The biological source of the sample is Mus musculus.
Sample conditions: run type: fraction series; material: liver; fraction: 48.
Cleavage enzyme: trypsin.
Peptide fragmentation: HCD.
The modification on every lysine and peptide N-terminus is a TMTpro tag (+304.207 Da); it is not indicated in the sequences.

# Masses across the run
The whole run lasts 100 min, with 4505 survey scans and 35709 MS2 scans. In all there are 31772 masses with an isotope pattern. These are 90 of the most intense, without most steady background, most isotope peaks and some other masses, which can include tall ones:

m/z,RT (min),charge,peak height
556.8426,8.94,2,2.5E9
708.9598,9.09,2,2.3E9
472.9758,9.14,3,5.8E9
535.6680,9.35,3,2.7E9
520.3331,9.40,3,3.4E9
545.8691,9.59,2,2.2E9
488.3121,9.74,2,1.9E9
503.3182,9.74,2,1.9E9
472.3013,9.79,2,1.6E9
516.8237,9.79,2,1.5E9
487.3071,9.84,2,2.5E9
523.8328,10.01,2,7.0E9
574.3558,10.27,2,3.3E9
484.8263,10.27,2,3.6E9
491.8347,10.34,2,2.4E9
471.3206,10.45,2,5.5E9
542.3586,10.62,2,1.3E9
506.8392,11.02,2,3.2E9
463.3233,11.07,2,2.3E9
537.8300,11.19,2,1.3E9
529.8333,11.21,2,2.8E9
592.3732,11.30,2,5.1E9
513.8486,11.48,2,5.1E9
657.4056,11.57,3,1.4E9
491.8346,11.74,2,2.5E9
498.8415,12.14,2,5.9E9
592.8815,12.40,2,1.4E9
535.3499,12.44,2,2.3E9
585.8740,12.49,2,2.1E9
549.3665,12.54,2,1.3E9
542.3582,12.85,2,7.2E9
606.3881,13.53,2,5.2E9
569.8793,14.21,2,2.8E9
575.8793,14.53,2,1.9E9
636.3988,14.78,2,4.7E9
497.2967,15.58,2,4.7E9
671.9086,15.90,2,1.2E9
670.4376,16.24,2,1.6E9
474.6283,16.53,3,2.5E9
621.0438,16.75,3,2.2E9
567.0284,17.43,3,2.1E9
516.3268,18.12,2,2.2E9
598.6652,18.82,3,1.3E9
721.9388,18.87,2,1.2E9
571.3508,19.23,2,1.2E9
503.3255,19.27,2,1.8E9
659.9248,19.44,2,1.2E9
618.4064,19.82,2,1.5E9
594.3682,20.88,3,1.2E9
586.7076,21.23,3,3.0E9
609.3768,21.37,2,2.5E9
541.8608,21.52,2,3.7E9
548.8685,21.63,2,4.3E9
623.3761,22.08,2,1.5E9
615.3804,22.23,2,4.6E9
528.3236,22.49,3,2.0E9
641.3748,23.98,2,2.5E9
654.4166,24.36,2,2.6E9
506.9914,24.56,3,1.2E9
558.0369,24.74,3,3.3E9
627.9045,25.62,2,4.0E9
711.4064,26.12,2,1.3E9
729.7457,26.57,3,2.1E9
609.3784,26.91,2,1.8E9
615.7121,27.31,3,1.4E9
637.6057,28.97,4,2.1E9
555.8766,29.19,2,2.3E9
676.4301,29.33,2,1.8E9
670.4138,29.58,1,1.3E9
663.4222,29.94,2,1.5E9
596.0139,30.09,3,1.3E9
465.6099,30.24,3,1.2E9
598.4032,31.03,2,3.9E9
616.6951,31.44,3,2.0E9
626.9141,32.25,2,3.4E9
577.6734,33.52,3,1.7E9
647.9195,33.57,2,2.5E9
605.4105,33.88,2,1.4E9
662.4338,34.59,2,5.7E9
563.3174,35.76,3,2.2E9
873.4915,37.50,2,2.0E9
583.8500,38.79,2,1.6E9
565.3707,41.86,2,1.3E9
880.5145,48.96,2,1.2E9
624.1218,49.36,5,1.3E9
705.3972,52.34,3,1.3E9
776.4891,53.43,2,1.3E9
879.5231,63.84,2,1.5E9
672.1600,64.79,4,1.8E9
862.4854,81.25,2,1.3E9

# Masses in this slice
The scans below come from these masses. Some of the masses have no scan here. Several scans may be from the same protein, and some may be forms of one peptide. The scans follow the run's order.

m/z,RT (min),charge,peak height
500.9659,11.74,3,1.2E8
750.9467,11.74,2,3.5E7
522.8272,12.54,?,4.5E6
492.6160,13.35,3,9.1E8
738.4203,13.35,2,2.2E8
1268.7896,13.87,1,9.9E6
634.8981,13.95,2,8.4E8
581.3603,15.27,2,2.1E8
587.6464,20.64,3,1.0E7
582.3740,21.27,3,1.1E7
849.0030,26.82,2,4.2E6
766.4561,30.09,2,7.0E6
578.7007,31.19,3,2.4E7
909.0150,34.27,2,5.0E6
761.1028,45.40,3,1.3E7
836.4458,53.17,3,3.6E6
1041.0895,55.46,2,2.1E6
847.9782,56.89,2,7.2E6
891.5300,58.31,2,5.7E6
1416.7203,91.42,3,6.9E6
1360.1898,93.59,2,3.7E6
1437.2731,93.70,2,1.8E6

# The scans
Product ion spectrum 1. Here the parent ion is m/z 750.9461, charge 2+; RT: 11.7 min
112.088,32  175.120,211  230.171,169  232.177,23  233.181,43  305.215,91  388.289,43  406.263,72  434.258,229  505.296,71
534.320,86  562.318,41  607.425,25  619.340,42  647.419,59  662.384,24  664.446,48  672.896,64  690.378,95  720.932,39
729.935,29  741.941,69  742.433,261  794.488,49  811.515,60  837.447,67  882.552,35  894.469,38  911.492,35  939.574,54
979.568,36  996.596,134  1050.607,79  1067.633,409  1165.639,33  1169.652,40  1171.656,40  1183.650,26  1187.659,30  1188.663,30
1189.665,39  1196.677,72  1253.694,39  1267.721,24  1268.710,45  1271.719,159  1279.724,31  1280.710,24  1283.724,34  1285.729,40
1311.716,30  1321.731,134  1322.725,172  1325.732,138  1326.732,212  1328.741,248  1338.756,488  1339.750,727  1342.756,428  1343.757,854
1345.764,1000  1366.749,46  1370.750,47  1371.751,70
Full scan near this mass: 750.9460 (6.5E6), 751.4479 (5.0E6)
What it could be:
* EAGGAFGKR [secure]
What each peak is:
ion	m/z
imm(R-NH3)	112.088
y1	175.120
cleaved tag	305.215
y4 2+	406.263
b1	434.258
b2	505.296
y8 2+	534.320
b3	562.318
y2	607.425
b4	619.340
y3-NH3	647.419
a5	662.384
y3	664.446
b5	690.378
precursor-H2O 2+	741.941
precursor-NH3 2+	742.433
y4-NH3	794.488
y4	811.515
b6	837.447
y5	882.552
b7	894.469
y6	939.574
y7-NH3	979.568
y7	996.596
y8-NH3	1050.607
y8	1067.633

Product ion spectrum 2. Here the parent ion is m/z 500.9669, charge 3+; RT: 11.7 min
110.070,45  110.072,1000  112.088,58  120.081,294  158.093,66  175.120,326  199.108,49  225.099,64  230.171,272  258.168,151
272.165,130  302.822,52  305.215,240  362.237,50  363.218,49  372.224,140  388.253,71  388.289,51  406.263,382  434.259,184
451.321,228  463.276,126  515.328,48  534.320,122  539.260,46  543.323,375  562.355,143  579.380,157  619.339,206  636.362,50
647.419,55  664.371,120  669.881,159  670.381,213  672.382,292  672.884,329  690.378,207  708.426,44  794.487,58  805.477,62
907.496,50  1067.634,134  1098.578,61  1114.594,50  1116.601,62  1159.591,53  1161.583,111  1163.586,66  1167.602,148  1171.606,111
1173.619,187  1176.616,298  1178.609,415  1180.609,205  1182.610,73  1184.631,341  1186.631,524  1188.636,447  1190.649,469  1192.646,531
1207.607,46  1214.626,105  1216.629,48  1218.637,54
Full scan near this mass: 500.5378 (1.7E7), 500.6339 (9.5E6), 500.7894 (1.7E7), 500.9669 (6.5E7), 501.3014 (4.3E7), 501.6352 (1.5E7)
Same neutral mass as scan 1, at another charge and at about the same time. Shared peaks include that scan's b1, b4, b5, y1, y4 2+, y8 and y8 2+.
What it could be:
* EAGGAFGKR [probable]
What each peak is:
ion	m/z
imm(R-NH3)	112.088
imm(F)	120.081
y1-NH3	158.093
y1	175.120
cleaved tag	305.215
y4 2+	406.263
b1	434.259
y8 2+	534.320
b4	619.339
y3-NH3	647.419
b5	690.378
y4-NH3	794.487
y8	1067.634

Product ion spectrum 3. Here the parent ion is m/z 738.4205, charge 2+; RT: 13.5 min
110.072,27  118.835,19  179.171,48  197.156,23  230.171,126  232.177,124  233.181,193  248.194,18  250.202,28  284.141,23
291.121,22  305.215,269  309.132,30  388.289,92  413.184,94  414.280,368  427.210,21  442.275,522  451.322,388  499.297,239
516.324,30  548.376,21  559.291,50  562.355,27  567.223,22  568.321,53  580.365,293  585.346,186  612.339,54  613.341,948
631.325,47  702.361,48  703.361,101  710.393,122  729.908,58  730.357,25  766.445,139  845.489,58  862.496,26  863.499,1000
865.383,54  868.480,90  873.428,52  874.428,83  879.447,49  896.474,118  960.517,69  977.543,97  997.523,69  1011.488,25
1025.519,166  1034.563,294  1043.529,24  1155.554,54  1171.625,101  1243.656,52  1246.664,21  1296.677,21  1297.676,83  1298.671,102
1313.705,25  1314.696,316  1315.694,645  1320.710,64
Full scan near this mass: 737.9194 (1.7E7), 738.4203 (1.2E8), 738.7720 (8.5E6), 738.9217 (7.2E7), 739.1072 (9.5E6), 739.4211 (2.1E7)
What it could be:
* HGNPWEK [secure]
What each peak is:
ion	m/z
imm(H)	110.072
internal PW	284.141
cleaved tag	305.215
internal PWE	413.184
a1	414.280
b1	442.275
y1	451.322
b2	499.297
y2-H2O	562.355
y2	580.365
a3	585.346
b3	613.341
b4	710.393
precursor-NH3 2+	729.908
y3	766.445
y4-H2O	845.489
y4	863.499
a5	868.480
b5-NH3	879.447
b5	896.474
y5-NH3	960.517
y5	977.543
a6	997.523
b6	1025.519
y6	1034.563

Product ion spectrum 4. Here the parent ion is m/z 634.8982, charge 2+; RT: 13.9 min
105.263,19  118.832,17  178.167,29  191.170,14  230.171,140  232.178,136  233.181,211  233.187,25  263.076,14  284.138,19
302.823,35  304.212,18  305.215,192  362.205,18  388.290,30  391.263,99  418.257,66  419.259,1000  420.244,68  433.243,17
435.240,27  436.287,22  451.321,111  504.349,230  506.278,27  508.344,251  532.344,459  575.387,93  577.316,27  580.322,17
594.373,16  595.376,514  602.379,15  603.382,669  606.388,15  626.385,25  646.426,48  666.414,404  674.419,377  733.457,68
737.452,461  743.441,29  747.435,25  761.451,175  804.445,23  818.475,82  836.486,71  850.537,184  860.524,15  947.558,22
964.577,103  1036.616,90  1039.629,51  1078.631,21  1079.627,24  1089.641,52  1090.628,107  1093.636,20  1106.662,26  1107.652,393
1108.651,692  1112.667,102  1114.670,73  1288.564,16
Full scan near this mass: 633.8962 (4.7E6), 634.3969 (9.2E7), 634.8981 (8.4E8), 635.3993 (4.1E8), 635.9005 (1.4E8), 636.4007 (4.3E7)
What it could be:
* NIAASGK [secure]
What each peak is:
ion	m/z
cleaved tag	305.215
a1	391.263
b1	419.259
y1	451.321
a2	504.349
y2	508.344
b2	532.344
a3	575.387
y3	595.376
b3	603.382
precursor-NH3 2+	626.385
a4	646.426
y4	666.414
b4	674.419
a5	733.457
y5	737.452
b5-H2O	743.441
b5	761.451
b6	818.475
y6	850.537

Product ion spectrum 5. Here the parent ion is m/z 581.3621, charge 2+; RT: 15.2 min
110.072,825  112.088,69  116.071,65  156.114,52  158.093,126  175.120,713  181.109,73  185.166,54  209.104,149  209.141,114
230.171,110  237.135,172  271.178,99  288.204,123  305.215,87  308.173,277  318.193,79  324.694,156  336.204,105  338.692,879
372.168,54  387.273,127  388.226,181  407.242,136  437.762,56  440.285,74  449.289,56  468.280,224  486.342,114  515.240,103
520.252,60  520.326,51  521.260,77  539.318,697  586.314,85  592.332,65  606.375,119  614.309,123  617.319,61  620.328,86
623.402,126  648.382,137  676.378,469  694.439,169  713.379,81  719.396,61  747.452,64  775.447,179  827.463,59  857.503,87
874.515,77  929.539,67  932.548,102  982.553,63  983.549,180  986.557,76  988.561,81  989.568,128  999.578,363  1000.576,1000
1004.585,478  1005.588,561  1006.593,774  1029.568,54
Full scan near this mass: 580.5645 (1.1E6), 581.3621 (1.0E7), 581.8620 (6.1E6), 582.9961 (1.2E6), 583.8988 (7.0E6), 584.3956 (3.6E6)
What it could be:
* YAHVVLR [secure]
What each peak is:
ion	m/z
imm(H)	110.072
imm(R-NH3)	112.088
y1-NH3	158.093
y1	175.120
y2-NH3	271.178
y2	288.204
cleaved tag	305.215
internal AHV	308.173
internal HVV	336.204
y3	387.273
b4 2+	388.226
internal AHVV	407.242
b5 2+	437.762
a1	440.285
internal HVVL	449.289
b1	468.280
y4	486.342
b2	539.318
y5-NH3	606.375
y5	623.402
a3	648.382
b3	676.378
y6	694.439
a4	747.452
b4	775.447
b5	874.515

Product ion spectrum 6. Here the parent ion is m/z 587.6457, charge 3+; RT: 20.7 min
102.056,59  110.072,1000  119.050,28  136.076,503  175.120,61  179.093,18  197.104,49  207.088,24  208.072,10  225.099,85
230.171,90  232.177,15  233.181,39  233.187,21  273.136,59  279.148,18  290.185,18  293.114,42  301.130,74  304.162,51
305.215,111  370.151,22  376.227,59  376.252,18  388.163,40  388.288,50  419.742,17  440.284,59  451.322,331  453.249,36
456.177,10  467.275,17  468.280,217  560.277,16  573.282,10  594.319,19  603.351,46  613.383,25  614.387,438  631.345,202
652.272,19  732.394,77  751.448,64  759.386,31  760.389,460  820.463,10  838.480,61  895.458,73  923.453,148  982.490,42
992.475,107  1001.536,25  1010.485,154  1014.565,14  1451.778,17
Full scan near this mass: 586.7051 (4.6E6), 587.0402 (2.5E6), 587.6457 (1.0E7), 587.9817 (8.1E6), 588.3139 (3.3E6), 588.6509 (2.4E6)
What it could be:
* YYEYSHYK [secure]
What each peak is:
ion	m/z
imm(E)	102.056
imm(H)	110.072
imm(Y)	136.076
internal SH-CO	197.104
internal SH-H2O	207.088
internal SH	225.099
internal HY-CO	273.136
internal YE	293.114
internal HY	301.130
cleaved tag	305.215
internal YSH-H2O	370.151
y3 2+	376.227
internal YSH	388.163
y4 2+	419.742
a1	440.284
y1	451.322
internal YEY	456.177
b1	468.280
a2	603.351
y2	614.387
b2	631.345
a3	732.394
y3	751.448
b3	760.389
y4-H2O	820.463
y4	838.480
a4	895.458
b4	923.453
a5	982.490
b5-H2O	992.475
y5	1001.536
b5	1010.485

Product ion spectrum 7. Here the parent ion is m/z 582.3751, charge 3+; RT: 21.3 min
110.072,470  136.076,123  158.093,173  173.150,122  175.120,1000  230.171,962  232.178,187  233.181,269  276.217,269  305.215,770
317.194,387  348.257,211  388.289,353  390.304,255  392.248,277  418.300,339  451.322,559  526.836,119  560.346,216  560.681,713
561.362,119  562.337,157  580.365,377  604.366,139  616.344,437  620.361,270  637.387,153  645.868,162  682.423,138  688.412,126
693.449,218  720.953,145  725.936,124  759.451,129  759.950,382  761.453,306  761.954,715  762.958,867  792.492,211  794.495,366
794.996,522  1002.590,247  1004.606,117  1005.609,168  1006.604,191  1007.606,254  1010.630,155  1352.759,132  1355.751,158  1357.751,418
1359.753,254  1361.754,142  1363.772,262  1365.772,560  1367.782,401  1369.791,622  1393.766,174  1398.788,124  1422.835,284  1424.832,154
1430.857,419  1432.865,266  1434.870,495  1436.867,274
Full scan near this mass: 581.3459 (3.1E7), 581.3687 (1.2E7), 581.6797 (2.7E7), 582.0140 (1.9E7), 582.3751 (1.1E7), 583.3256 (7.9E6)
What it could be:
* SVEKIEK [probable]
What each peak is:
ion	m/z
cleaved tag	305.215
b1	392.248
y1	451.322
b4 2+	526.836
y2	580.365
b3	620.361
y3	693.449

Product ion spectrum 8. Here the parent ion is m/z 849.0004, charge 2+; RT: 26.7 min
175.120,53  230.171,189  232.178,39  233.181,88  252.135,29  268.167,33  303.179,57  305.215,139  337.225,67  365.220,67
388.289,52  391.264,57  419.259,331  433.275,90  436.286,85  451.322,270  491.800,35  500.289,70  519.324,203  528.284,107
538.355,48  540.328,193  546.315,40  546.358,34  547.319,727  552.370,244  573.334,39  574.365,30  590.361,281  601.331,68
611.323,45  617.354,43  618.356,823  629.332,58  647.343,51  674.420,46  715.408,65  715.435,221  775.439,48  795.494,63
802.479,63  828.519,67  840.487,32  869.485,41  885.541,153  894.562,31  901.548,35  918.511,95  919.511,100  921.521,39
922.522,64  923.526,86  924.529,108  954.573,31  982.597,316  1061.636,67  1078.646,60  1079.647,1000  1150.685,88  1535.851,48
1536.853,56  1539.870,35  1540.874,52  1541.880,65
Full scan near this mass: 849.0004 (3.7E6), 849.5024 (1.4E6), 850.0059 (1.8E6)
What it could be:
* NQAPPGLYTK [secure]
What each peak is:
ion	m/z
internal PPG	252.135
internal PGL	268.167
cleaved tag	305.215
internal PPGL	365.220
a1	391.264
b1	419.259
y1	451.322
y6 2+	491.800
a2	519.324
internal PPGLY	528.284
y7 2+	540.328
b2	547.319
y2	552.370
a3	590.361
b3-NH3	601.331
b3	618.356
internal PPGLYT	629.332
b4	715.408
y3	715.435
y4	828.519
precursor-NH3 2+	840.487
b6	869.485
y5	885.541
y6	982.597
y7-H2O	1061.636
y7	1079.647
y8	1150.685
Another precursor seems to contribute: QLQQVGTVSK (2+, m/z 848.52): y2 538.355, b2 546.358, b3 674.420, y5 795.494, b4 802.479, y6 894.562, b5 901.548

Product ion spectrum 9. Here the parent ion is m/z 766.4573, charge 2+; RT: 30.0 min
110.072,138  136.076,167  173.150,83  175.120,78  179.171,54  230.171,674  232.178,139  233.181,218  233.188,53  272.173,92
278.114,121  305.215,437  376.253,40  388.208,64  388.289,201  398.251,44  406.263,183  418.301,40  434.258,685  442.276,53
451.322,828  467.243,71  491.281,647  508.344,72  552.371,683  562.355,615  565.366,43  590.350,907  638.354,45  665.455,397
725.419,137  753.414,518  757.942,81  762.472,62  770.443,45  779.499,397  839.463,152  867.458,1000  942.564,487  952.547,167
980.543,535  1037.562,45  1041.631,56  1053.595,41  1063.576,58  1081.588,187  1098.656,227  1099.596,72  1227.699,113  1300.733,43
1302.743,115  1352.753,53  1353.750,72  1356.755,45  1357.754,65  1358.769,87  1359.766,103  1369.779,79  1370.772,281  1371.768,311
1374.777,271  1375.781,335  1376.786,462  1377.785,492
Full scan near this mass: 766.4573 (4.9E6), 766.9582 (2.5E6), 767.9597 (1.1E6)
What it could be:
* EGVYNLTK [secure]
What each peak is:
ion	m/z
imm(Y)	136.076
internal YN	278.114
cleaved tag	305.215
a1	406.263
b1	434.258
y1	451.322
b2	491.281
y2	552.371
a3	562.355
b3	590.350
y3	665.455
a4	725.419
b4	753.414
precursor-NH3 2+	757.942
y4-NH3	762.472
y4	779.499
a5	839.463
b5	867.458
y5	942.564
a6	952.547
b6	980.543
y6	1041.631
a7	1053.595
b7-H2O	1063.576
b7	1081.588
y7	1098.656

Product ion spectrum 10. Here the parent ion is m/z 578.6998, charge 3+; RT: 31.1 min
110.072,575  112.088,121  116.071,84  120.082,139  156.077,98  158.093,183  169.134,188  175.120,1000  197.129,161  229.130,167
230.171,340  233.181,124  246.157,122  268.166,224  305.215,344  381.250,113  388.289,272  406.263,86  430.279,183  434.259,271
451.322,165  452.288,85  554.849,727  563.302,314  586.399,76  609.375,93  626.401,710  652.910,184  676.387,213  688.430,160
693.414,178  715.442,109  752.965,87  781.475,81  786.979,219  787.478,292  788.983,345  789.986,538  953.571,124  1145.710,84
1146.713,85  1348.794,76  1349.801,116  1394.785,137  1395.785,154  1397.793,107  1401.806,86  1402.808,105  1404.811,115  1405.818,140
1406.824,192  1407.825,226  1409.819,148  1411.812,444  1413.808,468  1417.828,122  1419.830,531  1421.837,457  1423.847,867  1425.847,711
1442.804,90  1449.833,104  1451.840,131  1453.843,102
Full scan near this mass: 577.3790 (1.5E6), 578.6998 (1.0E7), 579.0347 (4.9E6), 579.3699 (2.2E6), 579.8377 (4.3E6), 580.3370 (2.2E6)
What it could be:
* EELKPVALAR [secure]
What each peak is:
ion	m/z
imm(R-NH3)	112.088
y1-NH3	158.093
y1	175.120
y2-NH3	229.130
y2	246.157
internal PVA	268.166
cleaved tag	305.215
internal PVAL	381.250
a1	406.263
y4	430.279
b1	434.259
internal PVALA	452.288
b4 2+	554.849
b2	563.302
y8 2+	586.399
y6-NH3	609.375
y6	626.401
b6 2+	652.910
b3	676.387
b7 2+	688.430

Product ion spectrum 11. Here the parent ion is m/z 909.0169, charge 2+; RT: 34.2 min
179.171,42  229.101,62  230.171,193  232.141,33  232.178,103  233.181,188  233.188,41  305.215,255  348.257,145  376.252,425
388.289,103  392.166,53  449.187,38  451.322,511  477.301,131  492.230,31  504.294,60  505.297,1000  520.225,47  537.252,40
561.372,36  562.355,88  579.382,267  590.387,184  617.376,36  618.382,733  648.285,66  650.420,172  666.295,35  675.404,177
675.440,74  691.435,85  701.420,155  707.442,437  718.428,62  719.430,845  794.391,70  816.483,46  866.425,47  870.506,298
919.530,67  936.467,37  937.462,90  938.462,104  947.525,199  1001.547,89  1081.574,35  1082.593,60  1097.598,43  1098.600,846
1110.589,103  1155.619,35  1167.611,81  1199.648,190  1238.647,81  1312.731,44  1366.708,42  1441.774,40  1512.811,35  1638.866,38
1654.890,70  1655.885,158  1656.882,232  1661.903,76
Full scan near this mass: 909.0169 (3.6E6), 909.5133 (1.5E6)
What it could be:
* AEITPMYGAQK [secure]
What each peak is:
ion	m/z
internal PM	229.101
cleaved tag	305.215
a1	348.257
b1	376.252
internal PMY	392.166
internal PMYG	449.187
y1	451.322
a2	477.301
b2	505.297
internal PMYGA	520.225
y2-H2O	561.372
y2-NH3	562.355
y2	579.382
a3	590.387
b3	618.382
internal PMYGAQ	648.285
y3	650.420
a4	691.435
b4-H2O	701.420
y4	707.442
b4	719.430
b5	816.483
y5	870.506
a6	919.530
b6	947.525
y6	1001.547
y7-NH3	1081.574
a7	1082.593
y7	1098.600
b7	1110.589
b8	1167.611
y8	1199.648
b9	1238.647
y9	1312.731
b10	1366.708
y10	1441.774

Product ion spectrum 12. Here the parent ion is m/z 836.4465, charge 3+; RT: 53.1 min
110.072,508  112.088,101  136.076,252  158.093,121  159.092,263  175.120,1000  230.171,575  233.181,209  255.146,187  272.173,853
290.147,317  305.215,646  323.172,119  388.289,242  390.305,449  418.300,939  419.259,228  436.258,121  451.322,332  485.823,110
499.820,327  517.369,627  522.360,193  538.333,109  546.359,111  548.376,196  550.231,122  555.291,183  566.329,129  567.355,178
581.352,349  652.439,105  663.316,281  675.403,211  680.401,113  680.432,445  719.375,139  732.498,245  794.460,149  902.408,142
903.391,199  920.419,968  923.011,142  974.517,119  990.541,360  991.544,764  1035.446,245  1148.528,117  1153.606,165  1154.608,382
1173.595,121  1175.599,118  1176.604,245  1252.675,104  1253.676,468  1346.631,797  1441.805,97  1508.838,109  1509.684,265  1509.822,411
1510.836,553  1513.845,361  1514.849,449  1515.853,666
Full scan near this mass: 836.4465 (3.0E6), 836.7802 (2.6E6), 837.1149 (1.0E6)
What it could be:
* NFKYPTIDQELMEDR [secure]
What each peak is:
ion	m/z
imm(R-NH3)	112.088
imm(Y)	136.076
y1-NH3	158.093
y1	175.120
y2	290.147
cleaved tag	305.215
b1	419.259
b3 2+	499.820
a2	538.333
y4	550.231
b2	566.329
b4 2+	581.352
y5	663.316
b6 2+	680.401
b8 2+	794.460
y7-H2O	902.408
y7-NH3	903.391
y7	920.419
b10 2+	923.011
y8	1035.446
y9	1148.528
y11	1346.631
y12	1509.684
Another precursor seems to contribute: IVYPPQLPGEPR (2+, m/z 835.49): y2 272.173, b2 517.369, y5 555.291, b3 680.432, y9 990.541, y10 1153.606, y11 1252.675

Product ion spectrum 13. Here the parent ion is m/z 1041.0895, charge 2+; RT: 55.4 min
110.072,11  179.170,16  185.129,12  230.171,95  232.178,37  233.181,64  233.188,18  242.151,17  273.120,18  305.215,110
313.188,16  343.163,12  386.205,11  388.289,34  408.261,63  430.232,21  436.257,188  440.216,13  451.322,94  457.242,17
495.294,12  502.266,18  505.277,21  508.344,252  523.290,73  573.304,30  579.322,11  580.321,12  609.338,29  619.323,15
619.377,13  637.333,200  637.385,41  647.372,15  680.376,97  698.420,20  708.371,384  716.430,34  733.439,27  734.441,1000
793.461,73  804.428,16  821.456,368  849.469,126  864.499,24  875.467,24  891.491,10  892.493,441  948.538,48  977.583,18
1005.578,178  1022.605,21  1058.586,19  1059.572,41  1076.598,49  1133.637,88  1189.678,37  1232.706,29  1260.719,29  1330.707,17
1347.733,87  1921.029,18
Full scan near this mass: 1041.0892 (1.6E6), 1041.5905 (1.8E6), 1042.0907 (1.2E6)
What it could be:
* MSNALAIQVDPEGK [secure]
What each peak is:
ion	m/z
internal AL	185.129
internal IQ	242.151
internal SNA	273.120
cleaved tag	305.215
internal AIQ	313.188
internal QVD	343.163
internal SNAL	386.205
a1	408.261
b1	436.257
internal QVDP	440.216
y1	451.322
a2	495.294
b2-H2O	505.277
y2	508.344
b2	523.290
a3	609.338
b3-H2O	619.323
y3-H2O	619.377
b3	637.333
y3	637.385
a4	680.376
b4	708.371
y4-H2O	716.430
y4	734.441
a5	793.461
b5-NH3	804.428
b5	821.456
y5	849.469
a6	864.499
b6-NH3	875.467
b6	892.493
y6	948.538
a7	977.583
b7	1005.578
y7-H2O	1058.586
y7-NH3	1059.572
y7	1076.598
b8	1133.637
y8	1189.678
b9	1232.706
y9	1260.719
b10-NH3	1330.707
b10	1347.733

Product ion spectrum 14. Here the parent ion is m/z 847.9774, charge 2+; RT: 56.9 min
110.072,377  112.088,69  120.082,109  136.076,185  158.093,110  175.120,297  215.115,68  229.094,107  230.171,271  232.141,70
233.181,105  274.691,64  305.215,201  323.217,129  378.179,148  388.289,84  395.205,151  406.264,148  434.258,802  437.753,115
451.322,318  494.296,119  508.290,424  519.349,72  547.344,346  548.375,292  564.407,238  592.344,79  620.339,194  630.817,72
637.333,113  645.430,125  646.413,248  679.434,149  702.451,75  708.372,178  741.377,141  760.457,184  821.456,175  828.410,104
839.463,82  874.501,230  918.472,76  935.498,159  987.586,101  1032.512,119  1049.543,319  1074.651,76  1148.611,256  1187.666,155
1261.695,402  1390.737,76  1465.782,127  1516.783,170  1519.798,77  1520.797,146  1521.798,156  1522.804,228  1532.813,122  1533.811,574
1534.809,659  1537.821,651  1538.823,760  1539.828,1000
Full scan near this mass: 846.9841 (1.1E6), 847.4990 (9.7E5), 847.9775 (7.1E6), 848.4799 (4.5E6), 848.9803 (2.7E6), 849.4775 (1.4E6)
What it could be:
* ELVNNLAEIYGR [secure]
What each peak is:
ion	m/z
imm(R-NH3)	112.088
imm(Y)	136.076
y1-NH3	158.093
y1	175.120
y2-NH3	215.115
internal NN	229.094
y2	232.141
cleaved tag	305.215
y3-NH3	378.179
y3	395.205
a1	406.264
b1	434.258
y4	508.290
a2	519.349
b2	547.344
y5	637.333
b3	646.413
y6	708.372
b4	760.457
y7	821.456
precursor-NH3 2+	839.463
b5	874.501
y8-NH3	918.472
y8	935.498
b6	987.586
y9-NH3	1032.512
y9	1049.543
y10	1148.611
b8	1187.666
y11	1261.695

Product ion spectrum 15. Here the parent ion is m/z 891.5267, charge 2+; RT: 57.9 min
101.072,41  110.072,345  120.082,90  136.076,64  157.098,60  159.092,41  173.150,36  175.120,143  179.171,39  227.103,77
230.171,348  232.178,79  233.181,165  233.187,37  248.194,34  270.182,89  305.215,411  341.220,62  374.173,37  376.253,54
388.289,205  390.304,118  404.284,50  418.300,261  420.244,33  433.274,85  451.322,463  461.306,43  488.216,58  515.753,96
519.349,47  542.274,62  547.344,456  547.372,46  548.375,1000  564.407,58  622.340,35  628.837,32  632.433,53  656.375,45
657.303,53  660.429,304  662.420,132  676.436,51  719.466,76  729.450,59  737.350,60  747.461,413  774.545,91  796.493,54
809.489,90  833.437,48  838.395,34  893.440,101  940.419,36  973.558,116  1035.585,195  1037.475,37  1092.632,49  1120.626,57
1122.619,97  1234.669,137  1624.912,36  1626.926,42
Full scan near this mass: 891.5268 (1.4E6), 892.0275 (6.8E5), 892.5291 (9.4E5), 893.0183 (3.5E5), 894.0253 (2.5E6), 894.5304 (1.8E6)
What it could be:
* LELSPEFNPK [secure]
What each peak is:
ion	m/z
imm(F)	120.082
internal PE	227.103
cleaved tag	305.215
internal PEF	374.173
a1	390.304
b1	418.300
y1	451.322
internal PEFN	488.216
a2	519.349
b2	547.344
y2	548.375
a3	632.433
b3	660.429
y3	662.420
a4	719.466
b4-H2O	729.450
b4	747.461
y4	809.489
b6	973.558
y6	1035.585
a7	1092.632
b7	1120.626
y7	1122.619
b8	1234.669

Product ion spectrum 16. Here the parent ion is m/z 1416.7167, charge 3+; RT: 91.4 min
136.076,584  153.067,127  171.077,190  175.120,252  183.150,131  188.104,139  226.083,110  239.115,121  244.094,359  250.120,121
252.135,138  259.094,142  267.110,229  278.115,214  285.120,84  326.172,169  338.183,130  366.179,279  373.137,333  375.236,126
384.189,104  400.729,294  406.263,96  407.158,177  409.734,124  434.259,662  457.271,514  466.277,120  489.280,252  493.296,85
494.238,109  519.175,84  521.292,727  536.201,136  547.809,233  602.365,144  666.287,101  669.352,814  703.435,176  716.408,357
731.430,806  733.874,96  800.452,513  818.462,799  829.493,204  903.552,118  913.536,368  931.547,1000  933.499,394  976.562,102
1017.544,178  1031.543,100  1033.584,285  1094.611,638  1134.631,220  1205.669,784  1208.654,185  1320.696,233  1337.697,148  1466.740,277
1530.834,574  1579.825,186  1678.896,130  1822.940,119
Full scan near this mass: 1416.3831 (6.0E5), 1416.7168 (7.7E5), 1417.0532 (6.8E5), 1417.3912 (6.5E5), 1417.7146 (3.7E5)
What it could be:
* ESPLSLYNEELVSM(ox)NVQGDYEPIDATGFININSLR [secure]
What each peak is:
ion	m/z
imm(Y)	136.076
y1	175.120
internal NE-H2O	226.083
internal NE	244.094
internal YN-CO	250.120
internal EE	259.094
internal YN	278.115
internal PID	326.172
internal NEE	373.137
y3	375.236
a1	406.263
internal YNE	407.158
b1	434.259
y4	489.280
a2	493.296
b2	521.292
internal YNEE	536.201
y5	602.365
a4	703.435
y6	716.408
b4	731.430
b5-H2O	800.452
b5	818.462
y7	829.493
a6	903.552
b6-H2O	913.536
b6	931.547
y8	976.562
y9	1033.584
b7	1094.611
y10	1134.631
y11	1205.669
b8	1208.654
y12	1320.696
b9	1337.697
b10	1466.740
y14	1530.834
b11	1579.825
b12	1678.896
y16	1822.940

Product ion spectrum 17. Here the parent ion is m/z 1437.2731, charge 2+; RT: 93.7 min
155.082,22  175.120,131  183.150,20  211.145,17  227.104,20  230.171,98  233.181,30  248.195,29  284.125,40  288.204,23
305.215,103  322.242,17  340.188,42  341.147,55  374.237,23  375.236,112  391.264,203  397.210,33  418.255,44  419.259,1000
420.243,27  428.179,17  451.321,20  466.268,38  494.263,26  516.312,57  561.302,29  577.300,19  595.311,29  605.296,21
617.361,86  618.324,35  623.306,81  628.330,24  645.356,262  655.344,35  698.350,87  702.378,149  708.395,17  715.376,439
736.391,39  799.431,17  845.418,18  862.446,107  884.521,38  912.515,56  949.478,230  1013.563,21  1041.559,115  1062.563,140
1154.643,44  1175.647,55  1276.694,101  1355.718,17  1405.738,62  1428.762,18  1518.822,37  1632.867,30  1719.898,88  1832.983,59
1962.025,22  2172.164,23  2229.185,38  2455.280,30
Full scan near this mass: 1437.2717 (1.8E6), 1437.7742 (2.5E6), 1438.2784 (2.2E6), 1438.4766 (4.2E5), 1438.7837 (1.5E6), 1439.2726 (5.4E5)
What it could be:
* NPEGPLEISNLETIISFPGGESLR [secure]
What each peak is:
ion	m/z
internal GP	155.082
y1	175.120
internal PL-CO	183.150
internal PL	211.145
internal PE	227.104
internal PEG	284.125
y2	288.204
cleaved tag	305.215
internal PLE	340.188
internal PGGE	341.147
y3	375.236
a1	391.264
internal EGPL	397.210
b1	419.259
internal PGGES	428.179
internal PEGPL	494.263
b2	516.312
y5	561.302
a3	617.361
y6	618.324
internal PEGPLE	623.306
b3-NH3	628.330
b3	645.356
y7-NH3	698.350
b4	702.378
y7	715.376
b5	799.431
y8-NH3	845.418
y8	862.446
a6	884.521
b6	912.515
y9	949.478
a7	1013.563
b7	1041.559
y10	1062.563
b8	1154.643
y11	1175.647
y12	1276.694
b10	1355.718
y13	1405.738
precursor-NH3 2+	1428.762
y14	1518.822
y15	1632.867
y16	1719.898
y17	1832.983
y18	1962.025
y20	2172.164
y21	2229.185
y23	2455.280

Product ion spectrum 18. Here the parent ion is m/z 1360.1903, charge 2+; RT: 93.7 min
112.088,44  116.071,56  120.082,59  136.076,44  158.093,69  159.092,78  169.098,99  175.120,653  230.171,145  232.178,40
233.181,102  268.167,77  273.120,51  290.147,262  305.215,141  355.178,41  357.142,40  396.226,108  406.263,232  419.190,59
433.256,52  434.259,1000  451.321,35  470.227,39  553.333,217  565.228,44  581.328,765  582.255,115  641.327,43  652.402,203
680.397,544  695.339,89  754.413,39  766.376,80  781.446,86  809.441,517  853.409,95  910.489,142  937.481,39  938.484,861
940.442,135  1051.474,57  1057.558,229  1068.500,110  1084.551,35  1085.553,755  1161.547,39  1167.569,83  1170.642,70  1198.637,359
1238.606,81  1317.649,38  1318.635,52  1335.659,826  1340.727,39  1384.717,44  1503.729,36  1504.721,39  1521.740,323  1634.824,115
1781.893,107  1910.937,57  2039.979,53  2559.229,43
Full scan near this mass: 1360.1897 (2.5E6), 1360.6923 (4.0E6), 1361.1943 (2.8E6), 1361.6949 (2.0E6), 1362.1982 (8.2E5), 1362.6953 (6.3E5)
What it could be:
* EFVEEFIWPAVQSSALYEDR [secure]
What each peak is:
ion	m/z
imm(R-NH3)	112.088
imm(F)	120.082
imm(Y)	136.076
y1-NH3	158.093
imm(W)	159.092
internal PA	169.098
y1	175.120
internal PAV	268.167
y2-NH3	273.120
y2	290.147
cleaved tag	305.215
internal WPA	355.178
internal PAVQ	396.226
a1	406.263
y3	419.190
b1	434.259
a2	553.333
y4-NH3	565.228
b2	581.328
y4	582.255
a3	652.402
b3	680.397
y5	695.339
y6	766.376
a4	781.446
b4	809.441
y7	853.409
a5	910.489
b5	938.484
y8	940.442
y9-NH3	1051.474
a6	1057.558
y9	1068.500
b6	1085.553
y10	1167.569
a7	1170.642
b7	1198.637
y11	1238.606
y12-H2O	1317.649
y12-NH3	1318.635
y12	1335.659
b8	1384.717
y13-H2O	1503.729
y13-NH3	1504.721
y13	1521.740
y14	1634.824
y15	1781.893
y16	1910.937
y17	2039.979

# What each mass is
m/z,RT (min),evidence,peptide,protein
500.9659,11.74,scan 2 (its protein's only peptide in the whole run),EAGGAFGKR,Atp5if1 (rests on one peptide)
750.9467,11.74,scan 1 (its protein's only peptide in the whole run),EAGGAFGKR,Atp5if1 (rests on one peptide)
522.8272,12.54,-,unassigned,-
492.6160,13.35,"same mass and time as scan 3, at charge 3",HGNPWEK,Pygl
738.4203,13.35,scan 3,HGNPWEK,Pygl
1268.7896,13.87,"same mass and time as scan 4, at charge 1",NIAASGK,Pygl
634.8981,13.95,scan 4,NIAASGK,Pygl
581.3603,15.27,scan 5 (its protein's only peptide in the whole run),YAHVVLR,Rps18 (rests on one peptide)
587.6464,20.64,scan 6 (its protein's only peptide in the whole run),YYEYSHYK,Unc93b1 (rests on one peptide)
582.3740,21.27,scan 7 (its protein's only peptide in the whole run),SVEKIEK,Cog2 (rests on one peptide)
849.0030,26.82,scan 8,NQAPPGLYTK,Ass1
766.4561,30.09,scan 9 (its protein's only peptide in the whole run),EGVYNLTK,Pecr (rests on one peptide)
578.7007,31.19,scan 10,EELKPVALAR,Dbt
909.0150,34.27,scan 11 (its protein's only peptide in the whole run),AEITPMYGAQK,Ghitm (rests on one peptide)
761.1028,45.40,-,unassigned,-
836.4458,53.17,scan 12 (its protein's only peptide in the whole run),NFKYPTIDQELMEDR,Adh4 (rests on one peptide)
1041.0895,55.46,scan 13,MSNALAIQVDPEGK,Snw1
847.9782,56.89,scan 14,ELVNNLAEIYGR,Ehd3
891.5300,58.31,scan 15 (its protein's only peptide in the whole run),LELSPEFNPK,Cped1 (rests on one peptide)
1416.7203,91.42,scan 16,ESPLSLYNEELVSM(ox)NVQGDYEPIDATGFININSLR,Ass1
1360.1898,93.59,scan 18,EFVEEFIWPAVQSSALYEDR,Ass1
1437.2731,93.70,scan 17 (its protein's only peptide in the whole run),NPEGPLEISNLETIISFPGGESLR,Ido2 (rests on one peptide)

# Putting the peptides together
- Scans 3 and 4: 2 peptides of Glycogen phosphorylase, liver form (Pygl, Q9ET01). These scans cover residues 186-192 and 805-811 of its 850 residues.
- Scans 8, 16 and 18: 3 peptides of Argininosuccinate synthase (Ass1, P16460). These scans cover residues 67-86, 200-209 and 364-398 of its 412 residues.